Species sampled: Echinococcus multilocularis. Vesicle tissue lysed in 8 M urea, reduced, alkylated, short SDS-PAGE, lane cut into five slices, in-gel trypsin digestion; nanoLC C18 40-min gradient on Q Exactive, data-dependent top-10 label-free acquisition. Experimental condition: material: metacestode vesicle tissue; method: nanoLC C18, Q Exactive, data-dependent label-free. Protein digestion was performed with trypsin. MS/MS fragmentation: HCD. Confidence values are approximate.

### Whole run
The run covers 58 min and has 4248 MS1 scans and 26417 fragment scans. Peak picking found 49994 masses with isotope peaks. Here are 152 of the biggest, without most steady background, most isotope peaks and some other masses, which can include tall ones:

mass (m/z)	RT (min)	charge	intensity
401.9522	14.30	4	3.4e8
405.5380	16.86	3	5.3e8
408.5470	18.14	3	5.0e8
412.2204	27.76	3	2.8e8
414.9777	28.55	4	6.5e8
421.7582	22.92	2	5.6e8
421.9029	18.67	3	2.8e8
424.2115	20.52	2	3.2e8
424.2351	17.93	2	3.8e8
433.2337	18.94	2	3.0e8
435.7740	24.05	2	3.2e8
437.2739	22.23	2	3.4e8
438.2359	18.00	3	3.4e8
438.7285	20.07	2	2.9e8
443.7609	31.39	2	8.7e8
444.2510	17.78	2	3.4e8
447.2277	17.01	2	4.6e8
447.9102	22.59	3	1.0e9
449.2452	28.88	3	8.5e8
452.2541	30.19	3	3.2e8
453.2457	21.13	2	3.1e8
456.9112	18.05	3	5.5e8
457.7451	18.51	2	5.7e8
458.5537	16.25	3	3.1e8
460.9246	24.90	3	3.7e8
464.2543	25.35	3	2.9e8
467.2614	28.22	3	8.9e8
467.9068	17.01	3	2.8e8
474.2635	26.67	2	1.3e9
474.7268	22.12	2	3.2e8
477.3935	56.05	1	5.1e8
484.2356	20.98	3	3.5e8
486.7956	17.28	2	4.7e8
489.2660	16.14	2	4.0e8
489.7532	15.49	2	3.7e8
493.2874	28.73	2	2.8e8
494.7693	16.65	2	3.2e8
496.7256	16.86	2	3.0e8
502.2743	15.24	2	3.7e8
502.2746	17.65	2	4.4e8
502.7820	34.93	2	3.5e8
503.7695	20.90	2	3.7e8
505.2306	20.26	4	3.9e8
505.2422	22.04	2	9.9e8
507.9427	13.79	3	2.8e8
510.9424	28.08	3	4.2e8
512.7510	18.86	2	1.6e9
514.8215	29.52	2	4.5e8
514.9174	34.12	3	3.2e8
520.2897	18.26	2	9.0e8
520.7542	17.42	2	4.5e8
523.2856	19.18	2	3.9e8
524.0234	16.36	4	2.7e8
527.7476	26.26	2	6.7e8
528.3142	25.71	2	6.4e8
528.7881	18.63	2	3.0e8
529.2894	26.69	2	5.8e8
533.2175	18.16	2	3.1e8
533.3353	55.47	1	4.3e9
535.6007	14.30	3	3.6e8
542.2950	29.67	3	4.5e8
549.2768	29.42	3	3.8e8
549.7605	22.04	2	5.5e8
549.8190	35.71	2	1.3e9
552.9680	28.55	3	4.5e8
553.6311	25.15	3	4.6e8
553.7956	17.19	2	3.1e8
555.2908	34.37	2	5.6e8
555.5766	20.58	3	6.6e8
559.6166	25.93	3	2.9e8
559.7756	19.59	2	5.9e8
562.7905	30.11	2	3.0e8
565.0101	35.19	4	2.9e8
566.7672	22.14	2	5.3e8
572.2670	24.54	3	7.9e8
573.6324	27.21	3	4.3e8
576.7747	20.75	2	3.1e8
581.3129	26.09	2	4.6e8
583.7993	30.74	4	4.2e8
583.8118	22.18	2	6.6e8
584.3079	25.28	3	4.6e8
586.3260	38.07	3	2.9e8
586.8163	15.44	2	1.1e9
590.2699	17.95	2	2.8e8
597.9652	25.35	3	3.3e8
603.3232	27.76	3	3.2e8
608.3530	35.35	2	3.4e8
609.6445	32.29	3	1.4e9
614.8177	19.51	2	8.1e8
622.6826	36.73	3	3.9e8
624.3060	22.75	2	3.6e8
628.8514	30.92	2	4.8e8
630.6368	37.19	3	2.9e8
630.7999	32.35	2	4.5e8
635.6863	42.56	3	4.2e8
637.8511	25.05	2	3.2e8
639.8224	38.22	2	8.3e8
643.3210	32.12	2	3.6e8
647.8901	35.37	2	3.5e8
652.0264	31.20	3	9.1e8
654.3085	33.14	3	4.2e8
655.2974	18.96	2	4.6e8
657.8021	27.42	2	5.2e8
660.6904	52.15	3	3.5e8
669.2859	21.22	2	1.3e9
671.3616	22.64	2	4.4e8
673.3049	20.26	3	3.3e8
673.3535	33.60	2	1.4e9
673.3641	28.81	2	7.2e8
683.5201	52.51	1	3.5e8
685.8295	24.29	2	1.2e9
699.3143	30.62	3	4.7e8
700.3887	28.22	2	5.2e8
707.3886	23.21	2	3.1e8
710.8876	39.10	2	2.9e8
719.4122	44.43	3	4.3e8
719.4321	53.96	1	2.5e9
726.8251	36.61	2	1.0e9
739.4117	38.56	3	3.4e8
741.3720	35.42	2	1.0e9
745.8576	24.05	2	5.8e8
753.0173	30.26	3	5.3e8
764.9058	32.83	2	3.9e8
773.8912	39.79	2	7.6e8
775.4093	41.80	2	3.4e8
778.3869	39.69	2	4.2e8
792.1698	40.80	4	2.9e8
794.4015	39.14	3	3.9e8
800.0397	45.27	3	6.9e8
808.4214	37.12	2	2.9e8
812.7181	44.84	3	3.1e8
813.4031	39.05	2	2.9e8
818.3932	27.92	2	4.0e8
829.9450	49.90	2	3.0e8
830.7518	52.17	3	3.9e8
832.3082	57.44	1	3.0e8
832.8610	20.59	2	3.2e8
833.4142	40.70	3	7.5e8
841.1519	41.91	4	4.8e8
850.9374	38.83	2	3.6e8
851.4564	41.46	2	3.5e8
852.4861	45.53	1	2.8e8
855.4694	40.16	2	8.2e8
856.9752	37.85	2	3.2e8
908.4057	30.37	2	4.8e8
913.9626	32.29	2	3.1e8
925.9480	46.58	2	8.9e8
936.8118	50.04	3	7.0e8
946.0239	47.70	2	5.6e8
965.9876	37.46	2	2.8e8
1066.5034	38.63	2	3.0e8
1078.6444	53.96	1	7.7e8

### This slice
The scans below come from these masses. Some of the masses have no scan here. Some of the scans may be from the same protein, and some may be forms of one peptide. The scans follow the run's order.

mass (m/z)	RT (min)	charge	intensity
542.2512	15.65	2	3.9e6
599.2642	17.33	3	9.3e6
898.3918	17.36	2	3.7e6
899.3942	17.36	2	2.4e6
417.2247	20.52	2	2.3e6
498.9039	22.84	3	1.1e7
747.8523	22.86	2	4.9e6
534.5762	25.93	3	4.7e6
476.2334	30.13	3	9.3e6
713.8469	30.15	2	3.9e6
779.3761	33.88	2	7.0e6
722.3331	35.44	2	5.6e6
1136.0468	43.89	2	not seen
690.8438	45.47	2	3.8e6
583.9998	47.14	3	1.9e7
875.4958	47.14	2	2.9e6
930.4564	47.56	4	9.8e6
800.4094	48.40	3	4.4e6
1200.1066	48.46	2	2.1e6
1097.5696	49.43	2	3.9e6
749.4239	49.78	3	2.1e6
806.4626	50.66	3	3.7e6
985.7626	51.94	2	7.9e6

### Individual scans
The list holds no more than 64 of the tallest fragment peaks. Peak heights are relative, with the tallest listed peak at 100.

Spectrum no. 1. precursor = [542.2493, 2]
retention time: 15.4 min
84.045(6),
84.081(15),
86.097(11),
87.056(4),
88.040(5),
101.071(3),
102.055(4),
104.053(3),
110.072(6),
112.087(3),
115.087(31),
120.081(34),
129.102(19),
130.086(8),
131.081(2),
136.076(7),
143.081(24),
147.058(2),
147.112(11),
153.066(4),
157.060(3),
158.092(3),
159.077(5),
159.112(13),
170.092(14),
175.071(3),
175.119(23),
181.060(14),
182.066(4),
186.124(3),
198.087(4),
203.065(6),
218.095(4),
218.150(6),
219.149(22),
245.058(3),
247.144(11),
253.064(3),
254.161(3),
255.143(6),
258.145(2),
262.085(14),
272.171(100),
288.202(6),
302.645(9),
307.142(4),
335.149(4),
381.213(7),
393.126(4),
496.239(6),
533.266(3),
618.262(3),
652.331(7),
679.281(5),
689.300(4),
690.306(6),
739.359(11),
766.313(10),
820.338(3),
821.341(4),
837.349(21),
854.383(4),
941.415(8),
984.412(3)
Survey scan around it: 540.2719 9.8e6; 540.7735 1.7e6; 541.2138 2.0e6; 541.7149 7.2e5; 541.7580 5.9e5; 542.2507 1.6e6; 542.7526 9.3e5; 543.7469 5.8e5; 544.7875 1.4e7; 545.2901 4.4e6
Suggested sequence: AASDSGVDYAK (confidence 99%)
Assigned peaks: immonium K-17 at 84.081 | immonium D at 88.040 | a2 at 115.087 | y1-18 at 129.102 | y1-17 at 130.086 | immonium Y at 136.076 | b2 at 143.081 | y1 at 147.112 | y2 at 218.150 | y3 at 381.213 | y4 at 496.239 | y6 at 652.331 | y7 at 739.359 | y8 at 854.383 | y9 at 941.415
Likely also present: NM[+15.9949]MAAC[+57.0215]DPR, 2+, precursor 541.21. Ions: y1 at 175.119 | b2 at 262.085 | y2 at 272.171 | b3 at 393.126 | y5 at 618.262 | y6 at 689.300 | y7 at 820.338

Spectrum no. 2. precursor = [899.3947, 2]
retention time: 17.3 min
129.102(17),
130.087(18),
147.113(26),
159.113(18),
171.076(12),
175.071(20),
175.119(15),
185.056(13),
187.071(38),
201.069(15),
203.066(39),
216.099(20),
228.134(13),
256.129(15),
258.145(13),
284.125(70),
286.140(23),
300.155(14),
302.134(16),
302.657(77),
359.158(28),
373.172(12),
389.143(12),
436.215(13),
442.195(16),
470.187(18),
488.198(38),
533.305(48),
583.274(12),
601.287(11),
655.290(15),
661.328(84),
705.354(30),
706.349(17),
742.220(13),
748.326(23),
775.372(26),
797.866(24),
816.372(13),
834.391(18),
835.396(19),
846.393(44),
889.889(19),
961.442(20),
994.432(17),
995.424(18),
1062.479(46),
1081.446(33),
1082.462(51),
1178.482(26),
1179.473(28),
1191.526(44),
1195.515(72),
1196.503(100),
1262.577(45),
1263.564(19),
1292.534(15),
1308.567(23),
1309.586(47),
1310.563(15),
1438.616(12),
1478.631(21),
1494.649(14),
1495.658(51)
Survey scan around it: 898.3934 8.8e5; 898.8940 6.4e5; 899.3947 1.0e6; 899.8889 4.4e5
Suggested sequence: DSVGEINSC[+57.0215]EGDRTEK selected as M+2 (confidence 75%) or DSVGEIN[+0.9840]SC[+57.0215]EGDRTEK selected as M+1 (confidence 20%)
Either deamidation, or the instrument picked a heavier isotope.
Assigned peaks under the best match: y1-18 at 129.102 | y1-17 at 130.087 | y1 at 147.113 | a2 at 175.071 | b2-18 at 185.056 | b2 at 203.066 | y2-18 at 258.145 | b3-18 at 284.125 | int(VGE) at 286.140 | int(GEI) at 300.155 | b3 at 302.134 | b4 at 359.158 | int(SVGE) at 373.172 | b5-18 at 470.187 | b5 at 488.198 | y4 at 533.305 | b6-18 at 583.274 | b6 at 601.287 | y6 at 705.354 | y7-18 at 816.372 | y7 at 834.391 | y7 M+1 at 835.396 | p-17(2+) at 889.889 | y8 at 994.432 | y9 at 1081.446 | y10-17 at 1178.482 | y10 at 1195.515 | y11 at 1308.567 | y13 at 1494.649 | y13 M+1 at 1495.658

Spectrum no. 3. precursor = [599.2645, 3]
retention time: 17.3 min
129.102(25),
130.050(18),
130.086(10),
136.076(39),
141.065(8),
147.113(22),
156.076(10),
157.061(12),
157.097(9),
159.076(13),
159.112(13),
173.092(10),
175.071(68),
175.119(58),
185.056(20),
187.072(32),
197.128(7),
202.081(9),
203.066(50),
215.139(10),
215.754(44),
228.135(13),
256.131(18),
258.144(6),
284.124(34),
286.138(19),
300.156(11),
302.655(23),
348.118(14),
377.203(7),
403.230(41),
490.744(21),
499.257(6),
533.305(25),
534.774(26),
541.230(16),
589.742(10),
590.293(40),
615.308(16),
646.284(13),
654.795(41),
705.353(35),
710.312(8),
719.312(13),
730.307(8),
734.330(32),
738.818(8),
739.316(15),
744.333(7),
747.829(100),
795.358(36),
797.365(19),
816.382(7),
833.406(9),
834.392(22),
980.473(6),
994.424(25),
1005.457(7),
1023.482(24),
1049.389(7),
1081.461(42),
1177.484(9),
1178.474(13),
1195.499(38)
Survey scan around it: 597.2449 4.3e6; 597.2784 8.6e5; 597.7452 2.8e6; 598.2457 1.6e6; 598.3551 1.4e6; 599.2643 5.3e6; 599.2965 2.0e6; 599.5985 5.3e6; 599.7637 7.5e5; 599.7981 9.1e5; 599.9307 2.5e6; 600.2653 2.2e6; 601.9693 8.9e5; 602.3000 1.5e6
Suggested sequence: DSVGEINSC[+57.0215]EGDRTEK (confidence 99%)
Assigned peaks: y1-18 at 129.102 | y1-17 at 130.086 | y1 at 147.113 | int(VG) at 157.097 | int(GE-28) at 159.076 | a2 at 175.071 | b2-18 at 185.056 | int(GE) at 187.072 | int(NS) at 202.081 | b2 at 203.066 | int(IN) at 228.135 | y2-18 at 258.144 | b3-18 at 284.124 | int(VGE) at 286.138 | int(GEI) at 300.156 | y3 at 377.203 | y4 at 533.305 | y9(2+) at 541.230 | y10-17(2+) at 589.742 | y11-17(2+) at 646.284 | y11(2+) at 654.795 | y6 at 705.353 | y12-18(2+) at 710.312 | y12(2+) at 719.312 | y13-18(2+) at 738.818 | y13-17(2+) at 739.316 | y13(2+) at 747.829 | y14(2+) at 797.365 | y7-18 at 816.382 | y7 at 834.392 | y8 at 994.424 | y9 at 1081.461 | y10-18 at 1177.484 | y10-17 at 1178.474 | y10 at 1195.499

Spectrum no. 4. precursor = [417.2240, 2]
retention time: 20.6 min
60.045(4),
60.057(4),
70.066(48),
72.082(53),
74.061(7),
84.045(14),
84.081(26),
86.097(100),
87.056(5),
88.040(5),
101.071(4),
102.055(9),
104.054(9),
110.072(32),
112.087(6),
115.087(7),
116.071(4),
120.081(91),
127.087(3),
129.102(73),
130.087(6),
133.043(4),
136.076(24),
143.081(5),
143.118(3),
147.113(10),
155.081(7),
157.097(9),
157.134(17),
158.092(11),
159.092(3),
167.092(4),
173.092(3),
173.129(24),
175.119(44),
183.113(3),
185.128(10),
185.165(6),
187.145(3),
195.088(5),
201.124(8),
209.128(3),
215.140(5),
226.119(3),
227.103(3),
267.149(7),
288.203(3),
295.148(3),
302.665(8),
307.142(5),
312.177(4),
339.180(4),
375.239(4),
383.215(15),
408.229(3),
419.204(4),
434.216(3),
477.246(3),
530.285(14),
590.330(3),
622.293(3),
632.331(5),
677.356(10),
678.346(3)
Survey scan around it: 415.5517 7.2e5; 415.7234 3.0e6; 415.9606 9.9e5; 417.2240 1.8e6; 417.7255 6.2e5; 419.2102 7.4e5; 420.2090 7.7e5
Suggested sequence: GVFFAHR (confidence 98%)
Assigned peaks: immonium V at 72.082 | immonium H at 110.072 | immonium R-17 at 112.087 | immonium F at 120.081 | a2 at 129.102 | b2 at 157.097 | y1-17 at 158.092 | y1 at 175.119 | y2-17 at 295.148 | y2 at 312.177 | y5(2+) at 339.180 | y3 at 383.215 | y4 at 530.285 | y5 at 677.356

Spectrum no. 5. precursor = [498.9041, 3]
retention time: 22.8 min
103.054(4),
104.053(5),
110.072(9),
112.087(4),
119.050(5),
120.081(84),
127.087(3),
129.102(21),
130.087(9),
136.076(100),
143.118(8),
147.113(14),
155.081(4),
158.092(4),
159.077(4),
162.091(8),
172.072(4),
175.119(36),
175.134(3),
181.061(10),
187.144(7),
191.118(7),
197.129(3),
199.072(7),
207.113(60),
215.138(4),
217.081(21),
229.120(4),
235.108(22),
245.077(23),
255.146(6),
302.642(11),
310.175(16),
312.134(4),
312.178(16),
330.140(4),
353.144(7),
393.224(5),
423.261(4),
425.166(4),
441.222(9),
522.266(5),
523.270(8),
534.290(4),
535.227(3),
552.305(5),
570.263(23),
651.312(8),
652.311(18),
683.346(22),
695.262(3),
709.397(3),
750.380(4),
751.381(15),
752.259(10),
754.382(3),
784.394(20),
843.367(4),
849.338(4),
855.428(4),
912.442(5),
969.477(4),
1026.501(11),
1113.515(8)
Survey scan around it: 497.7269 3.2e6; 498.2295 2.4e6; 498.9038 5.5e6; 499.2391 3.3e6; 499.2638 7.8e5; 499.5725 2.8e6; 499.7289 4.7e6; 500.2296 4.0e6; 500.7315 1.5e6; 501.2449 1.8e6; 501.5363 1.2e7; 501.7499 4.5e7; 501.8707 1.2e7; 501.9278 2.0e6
Suggested sequence: YAFSGGGATIEEHR (confidence 99%)
Assigned peaks: immonium H at 110.072 | immonium R-17 at 112.087 | immonium F at 120.081 | immonium Y at 136.076 | y1-17 at 158.092 | int(GGG) at 172.072 | y1 at 175.119 | int(TI-28) at 187.144 | int(TI-18) at 197.129 | a2 at 207.113 | int(TI) at 215.138 | b2 at 235.108 | y2 at 312.178 | y3 at 441.222 | y4 at 570.263 | y5 at 683.346 | y6 at 784.394 | y7 at 855.428 | y8 at 912.442 | y9 at 969.477 | y10 at 1026.501 | y11 at 1113.515
Likely also present: DEVEEAFR, 2+, precursor 497.73. Ions: b2 at 245.077 | y3 at 393.224 | y4 at 522.266 | y5 at 651.312 | y6 at 750.380

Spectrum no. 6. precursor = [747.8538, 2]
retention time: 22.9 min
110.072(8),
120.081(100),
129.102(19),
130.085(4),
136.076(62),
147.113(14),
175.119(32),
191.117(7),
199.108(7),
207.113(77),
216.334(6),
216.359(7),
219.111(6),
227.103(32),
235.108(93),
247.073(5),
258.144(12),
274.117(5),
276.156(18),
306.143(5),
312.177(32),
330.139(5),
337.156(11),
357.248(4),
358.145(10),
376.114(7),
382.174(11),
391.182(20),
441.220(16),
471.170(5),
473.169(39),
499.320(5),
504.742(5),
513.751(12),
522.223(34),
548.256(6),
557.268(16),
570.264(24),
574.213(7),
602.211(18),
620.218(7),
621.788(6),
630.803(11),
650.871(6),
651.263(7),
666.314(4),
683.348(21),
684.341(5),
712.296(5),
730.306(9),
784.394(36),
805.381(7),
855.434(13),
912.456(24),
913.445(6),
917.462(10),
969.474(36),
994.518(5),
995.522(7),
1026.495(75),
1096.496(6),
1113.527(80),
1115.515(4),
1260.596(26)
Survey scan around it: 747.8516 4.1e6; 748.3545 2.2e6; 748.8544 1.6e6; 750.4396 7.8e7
Same neutral mass as scan 5, in a different charge state and at about the same time. The peaks in common include that scan's y4, y5, y6, y7, y8, y9, y10 and y11.
Suggested sequence: YAFSGGGATIEEHR (confidence 99%)
Assigned peaks: immonium H at 110.072 | immonium F at 120.081 | immonium Y at 136.076 | y1 at 175.119 | int(AF-28) at 191.117 | a2 at 207.113 | int(AF) at 219.111 | b2 at 235.108 | int(AFS) at 306.143 | y2 at 312.177 | b3 at 382.174 | y3 at 441.220 | y10-18(2+) at 504.742 | y10(2+) at 513.751 | y11-18(2+) at 548.256 | y11(2+) at 557.268 | y4 at 570.264 | y12(2+) at 630.803 | y13(2+) at 666.314 | y5 at 683.348 | y6 at 784.394 | y7 at 855.434 | y8 at 912.456 | y9 at 969.474 | y10 at 1026.495 | y11-17 at 1096.496 | y11 at 1113.527 | y12 at 1260.596

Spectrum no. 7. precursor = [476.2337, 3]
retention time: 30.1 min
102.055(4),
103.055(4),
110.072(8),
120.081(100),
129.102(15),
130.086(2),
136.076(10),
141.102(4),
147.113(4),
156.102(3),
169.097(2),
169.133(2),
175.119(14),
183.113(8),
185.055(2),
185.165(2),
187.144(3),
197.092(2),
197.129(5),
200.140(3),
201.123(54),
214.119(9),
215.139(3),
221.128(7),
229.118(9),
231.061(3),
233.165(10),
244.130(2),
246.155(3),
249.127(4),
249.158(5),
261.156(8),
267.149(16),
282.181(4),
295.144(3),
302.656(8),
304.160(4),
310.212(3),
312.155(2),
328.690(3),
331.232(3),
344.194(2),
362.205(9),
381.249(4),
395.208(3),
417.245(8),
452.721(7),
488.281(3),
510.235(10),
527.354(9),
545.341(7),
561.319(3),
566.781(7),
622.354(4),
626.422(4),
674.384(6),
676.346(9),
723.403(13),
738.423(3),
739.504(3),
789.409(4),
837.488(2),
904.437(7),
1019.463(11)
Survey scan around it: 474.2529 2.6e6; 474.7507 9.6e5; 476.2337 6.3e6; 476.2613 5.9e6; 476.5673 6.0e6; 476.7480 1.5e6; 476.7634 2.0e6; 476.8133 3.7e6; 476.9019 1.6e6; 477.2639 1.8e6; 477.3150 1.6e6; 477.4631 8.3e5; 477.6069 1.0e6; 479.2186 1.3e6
Suggested sequence: FFLDDDEKLER (confidence 99%)
Assigned peaks: immonium E at 102.055 | immonium F at 120.081 | y1 at 175.119 | int(LD-28) at 201.123 | int(LD) at 229.118 | int(DD) at 231.061 | a2 at 267.149 | b2 at 295.144 | y2 at 304.160 | y5-18(2+) at 328.690 | y6(2+) at 395.208 | y3 at 417.245 | y7(2+) at 452.721 | y8(2+) at 510.235 | y4 at 545.341 | y9(2+) at 566.781 | y5 at 674.384 | y6 at 789.409 | y7 at 904.437 | y8 at 1019.463

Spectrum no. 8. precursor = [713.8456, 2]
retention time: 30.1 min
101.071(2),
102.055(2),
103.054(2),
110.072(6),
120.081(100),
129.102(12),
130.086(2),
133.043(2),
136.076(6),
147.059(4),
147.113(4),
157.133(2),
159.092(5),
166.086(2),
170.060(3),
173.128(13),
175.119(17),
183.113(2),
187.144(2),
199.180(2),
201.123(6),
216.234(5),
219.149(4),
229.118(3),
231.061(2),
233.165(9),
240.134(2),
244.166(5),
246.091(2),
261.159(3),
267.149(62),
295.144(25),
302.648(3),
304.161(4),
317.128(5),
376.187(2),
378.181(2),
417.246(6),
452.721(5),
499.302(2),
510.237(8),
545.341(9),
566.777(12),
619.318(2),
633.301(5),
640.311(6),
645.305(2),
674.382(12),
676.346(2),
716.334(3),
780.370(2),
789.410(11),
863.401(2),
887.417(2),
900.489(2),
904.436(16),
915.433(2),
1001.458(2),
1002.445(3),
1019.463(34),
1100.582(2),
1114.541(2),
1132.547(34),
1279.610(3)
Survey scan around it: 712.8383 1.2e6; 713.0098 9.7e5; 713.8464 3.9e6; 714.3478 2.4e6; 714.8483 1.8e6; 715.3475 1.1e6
The same neutral mass as scan 7, at another charge and at about the same time. Shared peaks include scan 7's y4, y5, y6, y7, y7(2+), y8, y8(2+) and y9(2+).
Suggested sequence: FFLDDDEKLER (confidence 99%)
Assigned peaks: immonium E at 102.055 | immonium F at 120.081 | y1 at 175.119 | int(LD-28) at 201.123 | int(LD) at 229.118 | int(DD) at 231.061 | int(FL-28) at 233.165 | int(FL) at 261.159 | a2 at 267.149 | b2 at 295.144 | y2 at 304.161 | int(FLD) at 376.187 | y3 at 417.246 | y7(2+) at 452.721 | y8(2+) at 510.237 | y4 at 545.341 | y9(2+) at 566.777 | y10(2+) at 640.311 | y5 at 674.382 | y6 at 789.410 | y7-17 at 887.417 | y7 at 904.436 | y8-18 at 1001.458 | y8-17 at 1002.445 | y8 at 1019.463 | y9-18 at 1114.541 | y9 at 1132.547 | y10 at 1279.610

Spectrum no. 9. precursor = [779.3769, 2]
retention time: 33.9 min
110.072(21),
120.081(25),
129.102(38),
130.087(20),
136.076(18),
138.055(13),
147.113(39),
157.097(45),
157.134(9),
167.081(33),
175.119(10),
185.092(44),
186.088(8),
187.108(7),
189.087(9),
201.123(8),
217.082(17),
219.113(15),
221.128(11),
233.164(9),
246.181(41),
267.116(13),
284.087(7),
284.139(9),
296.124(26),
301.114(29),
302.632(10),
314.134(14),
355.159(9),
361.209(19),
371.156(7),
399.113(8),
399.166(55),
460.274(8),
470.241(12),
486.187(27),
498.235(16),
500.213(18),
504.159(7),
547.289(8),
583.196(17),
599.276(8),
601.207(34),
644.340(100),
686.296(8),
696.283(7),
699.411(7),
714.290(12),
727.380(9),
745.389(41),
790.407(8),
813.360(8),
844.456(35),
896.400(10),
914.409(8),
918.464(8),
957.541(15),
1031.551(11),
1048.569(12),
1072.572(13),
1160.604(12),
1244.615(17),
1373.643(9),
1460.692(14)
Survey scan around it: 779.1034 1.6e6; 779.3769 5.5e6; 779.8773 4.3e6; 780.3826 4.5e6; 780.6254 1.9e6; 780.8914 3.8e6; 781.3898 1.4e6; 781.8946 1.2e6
Suggested sequence: PSEGDDIVTPWDVK (confidence 99%)
Assigned peaks: y1-18 at 129.102 | y1-17 at 130.087 | y1 at 147.113 | a2 at 157.097 | b2-18 at 167.081 | b2 at 185.092 | int(SE-28) at 189.087 | int(VT) at 201.123 | int(SE) at 217.082 | y2 at 246.181 | int(PW) at 284.139 | b3-18 at 296.124 | b3 at 314.134 | y3 at 361.209 | b4 at 371.156 | int(PWD) at 399.166 | b5 at 486.187 | int(PWDV) at 498.235 | int(TPWD) at 500.213 | y4 at 547.289 | b6-18 at 583.196 | b6 at 601.207 | y5 at 644.340 | a7 at 686.296 | b7-18 at 696.283 | b7 at 714.290 | y6-18 at 727.380 | y6 at 745.389 | b8 at 813.360 | y7 at 844.456 | b9-18 at 896.400 | b9 at 914.409 | y8 at 957.541 | y9 at 1072.572 | y11 at 1244.615 | y13 at 1460.692

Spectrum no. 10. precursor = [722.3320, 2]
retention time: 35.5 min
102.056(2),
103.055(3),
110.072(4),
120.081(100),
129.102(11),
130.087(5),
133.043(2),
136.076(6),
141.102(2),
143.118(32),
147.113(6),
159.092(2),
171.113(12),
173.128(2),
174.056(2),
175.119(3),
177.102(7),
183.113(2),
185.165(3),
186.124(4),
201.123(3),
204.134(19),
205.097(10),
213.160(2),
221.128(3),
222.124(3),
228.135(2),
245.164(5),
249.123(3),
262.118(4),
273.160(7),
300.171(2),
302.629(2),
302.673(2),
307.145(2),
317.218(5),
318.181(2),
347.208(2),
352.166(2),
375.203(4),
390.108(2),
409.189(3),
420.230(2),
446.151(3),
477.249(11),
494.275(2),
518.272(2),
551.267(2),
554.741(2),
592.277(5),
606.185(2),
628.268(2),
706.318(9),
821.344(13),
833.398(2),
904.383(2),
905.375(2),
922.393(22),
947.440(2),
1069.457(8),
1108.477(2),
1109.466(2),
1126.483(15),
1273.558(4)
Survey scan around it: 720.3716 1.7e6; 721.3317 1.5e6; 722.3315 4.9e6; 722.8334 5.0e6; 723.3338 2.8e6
Suggested sequence: GIFGFTDNDC[+57.0215]IGK (confidence 99%)
Assigned peaks: immonium F at 120.081 | y1-18 at 129.102 | y1-17 at 130.087 | immonium C(cam) at 133.043 | a2 at 143.118 | y1 at 147.113 | b2 at 171.113 | int(FG-28) at 177.102 | y2-18 at 186.124 | y2 at 204.134 | int(FG) at 205.097 | int(FT-28) at 221.128 | int(FT) at 249.123 | b3-18 at 300.171 | y3 at 317.218 | b3 at 318.181 | a4 at 347.208 | int(FGF) at 352.166 | b4 at 375.203 | int(NDC[+57.0215]) at 390.108 | int(TDND) at 446.151 | y4 at 477.249 | y10-18(2+) at 554.741 | y5 at 592.277 | y11-18(2+) at 628.268 | y6 at 706.318 | y7 at 821.344 | y8-18 at 904.383 | y8-17 at 905.375 | y8 at 922.393 | y9 at 1069.457 | y10-18 at 1108.477 | y10-17 at 1109.466 | y10 at 1126.483 | y11 at 1273.558

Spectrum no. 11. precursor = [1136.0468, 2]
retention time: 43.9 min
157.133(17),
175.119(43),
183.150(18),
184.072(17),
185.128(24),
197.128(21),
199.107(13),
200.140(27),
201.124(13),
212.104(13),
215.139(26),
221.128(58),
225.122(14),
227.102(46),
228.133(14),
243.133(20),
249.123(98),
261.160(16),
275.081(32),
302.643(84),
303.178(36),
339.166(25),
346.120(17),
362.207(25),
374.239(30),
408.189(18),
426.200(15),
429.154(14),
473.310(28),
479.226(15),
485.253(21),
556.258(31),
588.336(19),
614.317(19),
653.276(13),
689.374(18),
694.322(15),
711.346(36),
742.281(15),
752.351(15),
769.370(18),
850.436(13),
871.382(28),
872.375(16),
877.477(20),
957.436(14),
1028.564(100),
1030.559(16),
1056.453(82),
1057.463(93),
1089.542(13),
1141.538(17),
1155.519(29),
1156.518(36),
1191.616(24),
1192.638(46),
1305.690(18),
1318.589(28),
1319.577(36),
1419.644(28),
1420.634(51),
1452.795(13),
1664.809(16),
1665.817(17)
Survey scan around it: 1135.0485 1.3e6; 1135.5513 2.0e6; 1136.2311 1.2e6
Suggested sequence: TFIFNNLTYVGQC[+57.0215]PEFYR selected as M+2 (confidence 98%)
Assigned peaks: y1 at 175.119 | a2 at 221.128 | b2 at 249.123 | int(GQC[+57.0215]) at 346.120 | b3 at 362.207 | y3 at 485.253 | y5-17 at 694.322 | y5 at 711.346 | b7 at 850.436 | y6 at 871.382 | y8 at 1056.453 | y8 M+1 at 1057.463 | y9 at 1155.519 | y9 M+1 at 1156.518 | y10 at 1318.589 | y11 at 1419.644

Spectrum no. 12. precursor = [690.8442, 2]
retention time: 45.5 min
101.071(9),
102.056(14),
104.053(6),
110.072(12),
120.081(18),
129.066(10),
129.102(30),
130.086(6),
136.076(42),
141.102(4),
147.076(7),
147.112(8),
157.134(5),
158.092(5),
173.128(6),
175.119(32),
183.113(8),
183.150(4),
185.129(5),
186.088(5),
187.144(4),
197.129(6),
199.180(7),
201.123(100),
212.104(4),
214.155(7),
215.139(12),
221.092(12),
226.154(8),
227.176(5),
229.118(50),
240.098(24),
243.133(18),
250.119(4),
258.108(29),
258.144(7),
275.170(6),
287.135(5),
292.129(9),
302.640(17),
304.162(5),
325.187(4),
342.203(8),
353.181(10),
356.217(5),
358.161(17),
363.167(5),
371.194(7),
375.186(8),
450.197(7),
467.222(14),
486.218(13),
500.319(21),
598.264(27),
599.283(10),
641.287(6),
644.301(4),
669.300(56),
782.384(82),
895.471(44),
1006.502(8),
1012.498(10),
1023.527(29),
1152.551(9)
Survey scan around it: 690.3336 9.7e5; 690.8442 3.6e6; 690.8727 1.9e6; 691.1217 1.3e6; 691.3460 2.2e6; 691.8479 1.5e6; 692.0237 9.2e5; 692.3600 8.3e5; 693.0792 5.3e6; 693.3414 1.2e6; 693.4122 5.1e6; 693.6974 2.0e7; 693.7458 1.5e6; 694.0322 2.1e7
Suggested sequence: DLEQILAMYER (confidence 99%)
Assigned peaks: immonium Q at 101.071 | immonium E at 102.056 | immonium M at 104.053 | immonium Y at 136.076 | int(LA-28) at 157.134 | y1-17 at 158.092 | y1 at 175.119 | int(LA) at 185.129 | int(IL-28) at 199.180 | a2 at 201.123 | int(LE-28) at 215.139 | int(IL) at 227.176 | b2 at 229.118 | int(EQ-18) at 240.098 | int(LE) at 243.133 | int(EQ) at 258.108 | y2-17 at 287.135 | y2 at 304.162 | int(LEQ-18) at 353.181 | b3 at 358.161 | int(LEQ) at 371.194 | y3-17 at 450.197 | y3 at 467.222 | b4 at 486.218 | y4 at 598.264 | y5 at 669.300 | y6 at 782.384 | y7 at 895.471 | y8-17 at 1006.502 | y8 at 1023.527

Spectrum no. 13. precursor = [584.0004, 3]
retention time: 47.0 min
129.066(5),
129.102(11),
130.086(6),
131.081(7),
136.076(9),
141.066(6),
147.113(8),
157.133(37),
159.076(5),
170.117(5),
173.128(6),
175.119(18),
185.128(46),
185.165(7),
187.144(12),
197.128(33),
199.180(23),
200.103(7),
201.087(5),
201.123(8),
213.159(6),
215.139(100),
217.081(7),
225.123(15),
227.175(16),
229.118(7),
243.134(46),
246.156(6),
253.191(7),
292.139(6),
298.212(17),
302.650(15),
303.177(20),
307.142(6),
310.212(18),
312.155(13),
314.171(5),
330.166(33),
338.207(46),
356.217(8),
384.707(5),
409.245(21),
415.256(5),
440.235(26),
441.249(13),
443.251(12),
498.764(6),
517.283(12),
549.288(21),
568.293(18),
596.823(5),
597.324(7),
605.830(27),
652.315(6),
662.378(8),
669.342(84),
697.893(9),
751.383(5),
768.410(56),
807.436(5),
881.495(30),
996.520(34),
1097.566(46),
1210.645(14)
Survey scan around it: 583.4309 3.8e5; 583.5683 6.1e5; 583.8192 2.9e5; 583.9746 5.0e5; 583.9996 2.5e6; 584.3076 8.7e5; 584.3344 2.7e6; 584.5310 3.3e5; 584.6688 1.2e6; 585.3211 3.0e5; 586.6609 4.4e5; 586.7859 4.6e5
Suggested sequence: ELIAILTDLVTQHQR (confidence 99%)
Assigned peaks: int(IA-28) at 157.133 | int(VT-28) at 173.128 | y1 at 175.119 | int(IA) at 185.128 | int(LV-28) at 185.165 | int(LI-28) at 199.180 | int(VT) at 201.123 | int(LV) at 213.159 | a2 at 215.139 | int(TD) at 217.081 | b2-18 at 225.123 | int(LI) at 227.175 | int(DL) at 229.118 | b2 at 243.134 | int(LIA) at 298.212 | y2 at 303.177 | int(LTD-18) at 312.155 | int(LTD) at 330.166 | b3-18 at 338.207 | b3 at 356.217 | y6(2+) at 384.707 | b4-18 at 409.245 | y3 at 440.235 | y7(2+) at 441.249 | int(ILTD) at 443.251 | y8(2+) at 498.764 | y9(2+) at 549.288 | y4 at 568.293 | y10-18(2+) at 596.823 | y10-18(2+) M+1 at 597.324 | y10(2+) at 605.830 | y5-17 at 652.315 | y5 at 669.342 | y12(2+) at 697.893 | y6-17 at 751.383 | y6 at 768.410 | y7 at 881.495 | y8 at 996.520 | y9 at 1097.566 | y10 at 1210.645

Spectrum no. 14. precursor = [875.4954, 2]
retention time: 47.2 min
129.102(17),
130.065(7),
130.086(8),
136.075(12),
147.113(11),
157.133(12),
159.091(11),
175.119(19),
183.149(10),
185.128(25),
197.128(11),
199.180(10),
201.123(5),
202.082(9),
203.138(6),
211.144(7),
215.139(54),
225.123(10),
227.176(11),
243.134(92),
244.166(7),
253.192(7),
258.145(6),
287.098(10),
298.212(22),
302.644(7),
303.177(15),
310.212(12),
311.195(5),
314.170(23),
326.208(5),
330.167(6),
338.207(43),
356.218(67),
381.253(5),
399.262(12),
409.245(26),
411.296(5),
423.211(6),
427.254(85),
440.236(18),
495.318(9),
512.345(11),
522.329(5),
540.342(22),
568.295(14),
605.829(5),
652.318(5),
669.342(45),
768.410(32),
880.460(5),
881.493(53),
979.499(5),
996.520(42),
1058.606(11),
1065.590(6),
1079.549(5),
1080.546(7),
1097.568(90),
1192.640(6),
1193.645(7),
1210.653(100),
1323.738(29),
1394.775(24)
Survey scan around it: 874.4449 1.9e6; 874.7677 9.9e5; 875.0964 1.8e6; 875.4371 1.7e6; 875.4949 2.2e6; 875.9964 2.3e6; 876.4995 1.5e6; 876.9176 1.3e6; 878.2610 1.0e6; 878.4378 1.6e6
The same neutral mass as scan 13, in a different charge state and at about the same time. Recurring here: scan 13's y4, y5, y6, y7, y8, y9, y10 and y10(2+).
Suggested sequence: ELIAILTDLVTQHQR (confidence 99%)
Assigned peaks: int(IA-28) at 157.133 | y1 at 175.119 | int(IA) at 185.128 | int(LI-28) at 199.180 | int(VT) at 201.123 | a2 at 215.139 | b2-18 at 225.123 | int(LI) at 227.176 | b2 at 243.134 | int(LIA) at 298.212 | y2 at 303.177 | int(LTD) at 330.167 | b3-18 at 338.207 | b3 at 356.218 | a4 at 399.262 | b4-18 at 409.245 | int(LIAI) at 411.296 | y3-17 at 423.211 | b4 at 427.254 | y3 at 440.236 | a5 at 512.345 | b5-18 at 522.329 | b5 at 540.342 | y4 at 568.295 | y10(2+) at 605.829 | y5-17 at 652.318 | y5 at 669.342 | y6 at 768.410 | y7 at 881.493 | y8-17 at 979.499 | y8 at 996.520 | y9-18 at 1079.549 | y9-17 at 1080.546 | y9 at 1097.568 | y10-18 at 1192.640 | y10-18 M+1 at 1193.645 | y10 at 1210.653 | y11 at 1323.738 | y12 at 1394.775

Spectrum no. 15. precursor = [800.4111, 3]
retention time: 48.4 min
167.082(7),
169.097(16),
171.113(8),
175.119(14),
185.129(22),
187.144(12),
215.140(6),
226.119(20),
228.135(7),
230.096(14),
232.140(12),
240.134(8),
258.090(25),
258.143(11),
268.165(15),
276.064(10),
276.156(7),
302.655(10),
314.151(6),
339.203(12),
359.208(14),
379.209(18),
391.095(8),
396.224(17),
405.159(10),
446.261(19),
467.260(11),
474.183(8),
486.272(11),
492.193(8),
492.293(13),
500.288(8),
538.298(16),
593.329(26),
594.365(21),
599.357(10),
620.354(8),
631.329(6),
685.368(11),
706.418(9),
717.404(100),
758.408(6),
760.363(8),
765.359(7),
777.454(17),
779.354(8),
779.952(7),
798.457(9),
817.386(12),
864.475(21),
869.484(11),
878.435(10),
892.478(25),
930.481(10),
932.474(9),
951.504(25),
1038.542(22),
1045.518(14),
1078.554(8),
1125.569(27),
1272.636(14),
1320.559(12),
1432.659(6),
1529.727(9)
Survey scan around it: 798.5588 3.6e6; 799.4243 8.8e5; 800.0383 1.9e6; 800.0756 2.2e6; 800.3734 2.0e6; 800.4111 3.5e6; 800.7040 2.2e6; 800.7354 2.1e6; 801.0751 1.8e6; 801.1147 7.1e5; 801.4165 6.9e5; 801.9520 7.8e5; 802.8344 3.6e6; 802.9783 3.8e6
Suggested sequence: IAFPAVQAAPC[+57.0215]FSSSFPQIFGR selected as M+1 (confidence 90%)
Assigned peaks: int(PA) at 169.097 | int(AV) at 171.113 | y1 at 175.119 | b2 at 185.129 | int(PQ) at 226.119 | int(VQ) at 228.135 | int(PC[+57.0215]-28) at 230.096 | y2 at 232.140 | int(AAP) at 240.134 | int(PC[+57.0215]) at 258.090 | int(PAV) at 268.165 | int(PQI) at 339.203 | y6(2+) at 359.208 | y3 at 379.209 | int(PAVQ) at 396.224 | int(PC[+57.0215]F) at 405.159 | int(PAVQA) at 467.260 | int(FPQI) at 486.272 | int(PC[+57.0215]FS) at 492.193 | y4 at 492.293 | b5 at 500.288 | int(PAVQAA) at 538.298 | b6 at 599.357 | y5 at 620.354 | y6 at 717.404 | y13(2+) at 765.359 | b8 at 798.457 | y7 at 864.475 | b9 at 869.484 | y8 at 951.504 | y9 at 1038.542 | y10 at 1125.569 | y11 at 1272.636 | y12 at 1432.659 | y13 at 1529.727

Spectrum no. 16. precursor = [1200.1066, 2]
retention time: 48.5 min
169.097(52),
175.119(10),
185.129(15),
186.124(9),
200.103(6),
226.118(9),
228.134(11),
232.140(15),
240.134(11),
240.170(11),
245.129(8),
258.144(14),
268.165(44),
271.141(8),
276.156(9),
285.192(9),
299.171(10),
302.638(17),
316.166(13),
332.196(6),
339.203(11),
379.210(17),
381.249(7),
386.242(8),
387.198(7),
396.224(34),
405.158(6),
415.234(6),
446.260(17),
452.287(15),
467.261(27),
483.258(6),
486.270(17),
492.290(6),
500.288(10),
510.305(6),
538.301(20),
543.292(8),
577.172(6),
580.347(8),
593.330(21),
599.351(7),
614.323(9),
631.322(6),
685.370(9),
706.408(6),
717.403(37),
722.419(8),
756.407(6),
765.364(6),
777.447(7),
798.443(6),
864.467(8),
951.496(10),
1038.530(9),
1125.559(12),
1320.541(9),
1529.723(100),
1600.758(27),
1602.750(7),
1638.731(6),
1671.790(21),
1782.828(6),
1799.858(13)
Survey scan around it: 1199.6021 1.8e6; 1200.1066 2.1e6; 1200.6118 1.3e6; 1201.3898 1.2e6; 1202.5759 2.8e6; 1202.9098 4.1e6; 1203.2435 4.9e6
Suggested sequence: IAFPAVQAAPC[+57.0215]FSSSFPQIFGR selected as M+1 (confidence 99%)
Assigned peaks: y1 at 175.119 | b2 at 185.129 | y2 at 232.140 | int(AAP) at 240.134 | int(PAV) at 268.165 | int(QAA) at 271.141 | int(AVQ) at 299.171 | int(AFP) at 316.166 | b3 at 332.196 | int(PQI) at 339.203 | y3 at 379.210 | int(PAVQ) at 396.224 | int(PC[+57.0215]F) at 405.158 | int(FPAV) at 415.234 | int(PAVQA) at 467.261 | int(FPQI) at 486.270 | y4 at 492.290 | b5 at 500.288 | int(PAVQAA) at 538.301 | int(PQIFG) at 543.292 | b6 at 599.351 | y6 at 717.403 | y13(2+) at 765.364 | b8 at 798.443 | y7 at 864.467 | y8 at 951.496 | y9 at 1038.530 | y10 at 1125.559 | y13 at 1529.723 | y14 at 1600.758 | y15 at 1671.790 | y16-17 at 1782.828 | y16 at 1799.858

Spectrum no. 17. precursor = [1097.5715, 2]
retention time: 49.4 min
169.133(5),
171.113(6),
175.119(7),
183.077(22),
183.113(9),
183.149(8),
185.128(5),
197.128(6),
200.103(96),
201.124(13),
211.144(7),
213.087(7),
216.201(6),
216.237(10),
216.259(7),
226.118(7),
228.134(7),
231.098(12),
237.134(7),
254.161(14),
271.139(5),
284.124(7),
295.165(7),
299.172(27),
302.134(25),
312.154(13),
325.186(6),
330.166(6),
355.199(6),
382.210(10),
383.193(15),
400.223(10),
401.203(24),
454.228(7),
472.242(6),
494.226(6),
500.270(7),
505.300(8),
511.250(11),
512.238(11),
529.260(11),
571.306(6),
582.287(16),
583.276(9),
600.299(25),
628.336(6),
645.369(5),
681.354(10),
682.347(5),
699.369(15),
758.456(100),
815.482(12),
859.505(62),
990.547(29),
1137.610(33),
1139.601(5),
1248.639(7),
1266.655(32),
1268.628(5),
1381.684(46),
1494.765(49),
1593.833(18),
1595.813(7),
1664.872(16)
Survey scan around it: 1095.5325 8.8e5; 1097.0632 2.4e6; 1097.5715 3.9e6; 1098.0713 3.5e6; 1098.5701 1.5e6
Suggested sequence: AQVTEAVLDEFMTPRPLYL selected as M+1 (confidence 99%)
Assigned peaks: int(AV) at 171.113 | b2-17 at 183.077 | int(VT-18) at 183.113 | int(PL-28) at 183.149 | b2 at 200.103 | int(VT) at 201.124 | int(PL) at 211.144 | int(TE-18) at 213.087 | int(QV) at 228.134 | int(TE) at 231.098 | int(PR) at 254.161 | int(TEA-18) at 284.124 | y2 at 295.165 | b3 at 299.172 | int(TEA) at 302.134 | int(VTE-18) at 312.154 | int(VTE) at 330.166 | b4-18 at 382.210 | b4-17 at 383.193 | b4 at 400.223 | int(VTEA) at 401.203 | y4 at 505.300 | b5-18 at 511.250 | b5-17 at 512.238 | b5 at 529.260 | b6-18 at 582.287 | b6-17 at 583.276 | b6 at 600.299 | b7-18 at 681.354 | b7-17 at 682.347 | b7 at 699.369 | y6 at 758.456 | y7 at 859.505 | y8 at 990.547 | y9 at 1137.610 | y10-18 at 1248.639 | y10 at 1266.655 | y11 at 1381.684 | y12 at 1494.765 | y13 at 1593.833 | y14 at 1664.872

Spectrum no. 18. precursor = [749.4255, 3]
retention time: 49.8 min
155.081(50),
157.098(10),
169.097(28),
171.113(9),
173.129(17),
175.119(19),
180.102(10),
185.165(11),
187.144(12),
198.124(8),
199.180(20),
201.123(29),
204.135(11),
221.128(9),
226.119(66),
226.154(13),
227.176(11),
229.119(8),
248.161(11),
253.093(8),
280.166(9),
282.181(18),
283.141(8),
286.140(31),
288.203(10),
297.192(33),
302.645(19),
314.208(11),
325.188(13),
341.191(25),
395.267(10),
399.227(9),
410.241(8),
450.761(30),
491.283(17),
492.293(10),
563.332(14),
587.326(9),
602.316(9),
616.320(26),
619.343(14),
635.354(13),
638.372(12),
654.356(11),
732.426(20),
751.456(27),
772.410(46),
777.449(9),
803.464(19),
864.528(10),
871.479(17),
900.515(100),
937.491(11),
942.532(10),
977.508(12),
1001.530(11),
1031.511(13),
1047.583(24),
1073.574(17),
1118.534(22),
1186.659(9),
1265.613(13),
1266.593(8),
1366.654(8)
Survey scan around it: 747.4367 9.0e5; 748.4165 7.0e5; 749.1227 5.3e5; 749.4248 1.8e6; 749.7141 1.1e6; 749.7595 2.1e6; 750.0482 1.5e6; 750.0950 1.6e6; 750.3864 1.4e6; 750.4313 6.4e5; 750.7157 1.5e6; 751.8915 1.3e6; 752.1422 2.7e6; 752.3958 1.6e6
Suggested sequence: MPKPALLLSTFFPALQGSVTK (confidence 99%)
Assigned peaks: y2 at 248.161 | int(PAL) at 282.181 | int(KPA) at 297.192 | int(LLS) at 314.208 | int(PALL) at 395.267 | int(PALQ) at 410.241 | y9(2+) at 450.761 | y5 at 491.283 | y6-17 at 602.316 | y6 at 619.343 | b6 at 638.372 | y7 at 732.426 | b7 at 751.456 | y8 at 803.464 | y9 at 900.515 | y10 at 1047.583

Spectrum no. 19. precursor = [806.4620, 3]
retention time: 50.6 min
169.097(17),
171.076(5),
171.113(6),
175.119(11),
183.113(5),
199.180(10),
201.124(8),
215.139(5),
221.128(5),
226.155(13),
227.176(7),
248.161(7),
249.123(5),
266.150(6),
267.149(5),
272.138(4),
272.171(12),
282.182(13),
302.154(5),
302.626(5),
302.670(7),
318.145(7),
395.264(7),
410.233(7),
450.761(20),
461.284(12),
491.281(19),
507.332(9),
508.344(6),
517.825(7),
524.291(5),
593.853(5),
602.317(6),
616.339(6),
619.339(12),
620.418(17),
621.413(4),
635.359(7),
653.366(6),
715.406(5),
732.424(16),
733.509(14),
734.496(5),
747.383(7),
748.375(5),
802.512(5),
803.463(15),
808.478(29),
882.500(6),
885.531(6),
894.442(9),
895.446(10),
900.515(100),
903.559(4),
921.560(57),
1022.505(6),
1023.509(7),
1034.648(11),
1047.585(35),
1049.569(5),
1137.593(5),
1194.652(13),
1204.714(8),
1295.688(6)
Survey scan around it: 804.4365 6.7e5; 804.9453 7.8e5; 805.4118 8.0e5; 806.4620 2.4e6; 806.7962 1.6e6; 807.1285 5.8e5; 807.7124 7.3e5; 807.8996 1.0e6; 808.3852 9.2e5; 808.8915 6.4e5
Suggested sequence: LGMPKPALLLSTFFPALQGSVTK selected as M+1 (confidence 99%)
Assigned peaks: int(PA) at 169.097 | b2 at 171.113 | int(LS-18) at 183.113 | int(LL-28) at 199.180 | int(LS) at 201.124 | int(TF-28) at 221.128 | int(PK) at 226.155 | int(LL) at 227.176 | y2 at 248.161 | int(TF) at 249.123 | int(PAL) at 282.182 | b3 at 302.154 | int(PALL) at 395.264 | y9(2+) at 450.761 | b9(2+) at 461.284 | y5 at 491.281 | int(PKPAL) at 507.332 | b10(2+) at 517.825 | y10(2+) at 524.291 | y6-17 at 602.317 | y6 at 619.339 | int(PKPALL) at 620.418 | y7 at 732.424 | y8 at 803.463 | b8 at 808.478 | y9-18 at 882.500 | y9 at 900.515 | b9 at 921.560 | b10 at 1034.648 | y10 at 1047.585 | y11 at 1194.652 | b12-18 at 1204.714 | y12 at 1295.688

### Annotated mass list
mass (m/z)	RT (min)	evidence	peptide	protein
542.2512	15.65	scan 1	AASDSGVDYAK	Tryptophan--tRNA ligase, cytoplasmic (A0A068XWZ2)
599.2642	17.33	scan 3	DSVGEINSC[+57.0215]EGDRTEK	Tryptophan--tRNA ligase, cytoplasmic (A0A068XWZ2)
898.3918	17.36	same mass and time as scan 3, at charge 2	DSVGEINSC[+57.0215]EGDRTEK	Tryptophan--tRNA ligase, cytoplasmic (A0A068XWZ2)
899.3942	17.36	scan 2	DSVGEINSC[+57.0215]EGDRTEK selected as M+2 (uncertain)	Tryptophan--tRNA ligase, cytoplasmic (A0A068XWZ2)
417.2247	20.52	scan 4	GVFFAHR	Tryptophan--tRNA ligase, cytoplasmic (A0A068XWZ2)
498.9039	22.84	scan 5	YAFSGGGATIEEHR	Tryptophan--tRNA ligase, cytoplasmic (A0A068XWZ2)
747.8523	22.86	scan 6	YAFSGGGATIEEHR	Tryptophan--tRNA ligase, cytoplasmic (A0A068XWZ2)
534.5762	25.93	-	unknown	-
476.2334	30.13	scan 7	FFLDDDEKLER	Tryptophan--tRNA ligase, cytoplasmic (A0A068XWZ2)
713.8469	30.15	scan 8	FFLDDDEKLER	Tryptophan--tRNA ligase, cytoplasmic (A0A068XWZ2)
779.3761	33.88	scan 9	PSEGDDIVTPWDVK	Tryptophan--tRNA ligase, cytoplasmic (A0A068XWZ2)
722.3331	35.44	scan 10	GIFGFTDNDC[+57.0215]IGK	Tryptophan--tRNA ligase, cytoplasmic (A0A068XWZ2)
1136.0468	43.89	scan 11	TFIFNNLTYVGQC[+57.0215]PEFYR selected as M+2	Tryptophan--tRNA ligase, cytoplasmic (A0A068XWZ2)
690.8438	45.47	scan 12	DLEQILAMYER	Tryptophan--tRNA ligase, cytoplasmic (A0A068XWZ2)
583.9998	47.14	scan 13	ELIAILTDLVTQHQR	Tryptophan--tRNA ligase, cytoplasmic (A0A068XWZ2)
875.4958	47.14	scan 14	ELIAILTDLVTQHQR	Tryptophan--tRNA ligase, cytoplasmic (A0A068XWZ2)
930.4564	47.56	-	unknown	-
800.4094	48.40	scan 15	IAFPAVQAAPC[+57.0215]FSSSFPQIFGR selected as M+1	Tryptophan--tRNA ligase, cytoplasmic (A0A068XWZ2)
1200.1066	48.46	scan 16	IAFPAVQAAPC[+57.0215]FSSSFPQIFGR selected as M+1	Tryptophan--tRNA ligase, cytoplasmic (A0A068XWZ2)
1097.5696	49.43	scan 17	AQVTEAVLDEFMTPRPLYL selected as M+1	Tryptophan--tRNA ligase, cytoplasmic (A0A068XWZ2)
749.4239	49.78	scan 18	MPKPALLLSTFFPALQGSVTK	Tryptophan--tRNA ligase, cytoplasmic (A0A068XWZ2)
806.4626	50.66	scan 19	LGMPKPALLLSTFFPALQGSVTK selected as M+1	Tryptophan--tRNA ligase, cytoplasmic (A0A068XWZ2)
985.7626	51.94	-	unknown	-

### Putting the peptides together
- Scans 1, 2, 3, 4, 5, 6, 7, 8, 9, 10, 11, 12, 13, 14, 15, 16, 17, 18 and 19: 14 peptides of Tryptophan--tRNA ligase, cytoplasmic (EmuJ_000394100, A0A068XWZ2). These scans cover residues 2-26, 59-76, 156-173, 189-239, 271-293, 319-332, 349-359, 377-391 and 394-412 of its 412 residues.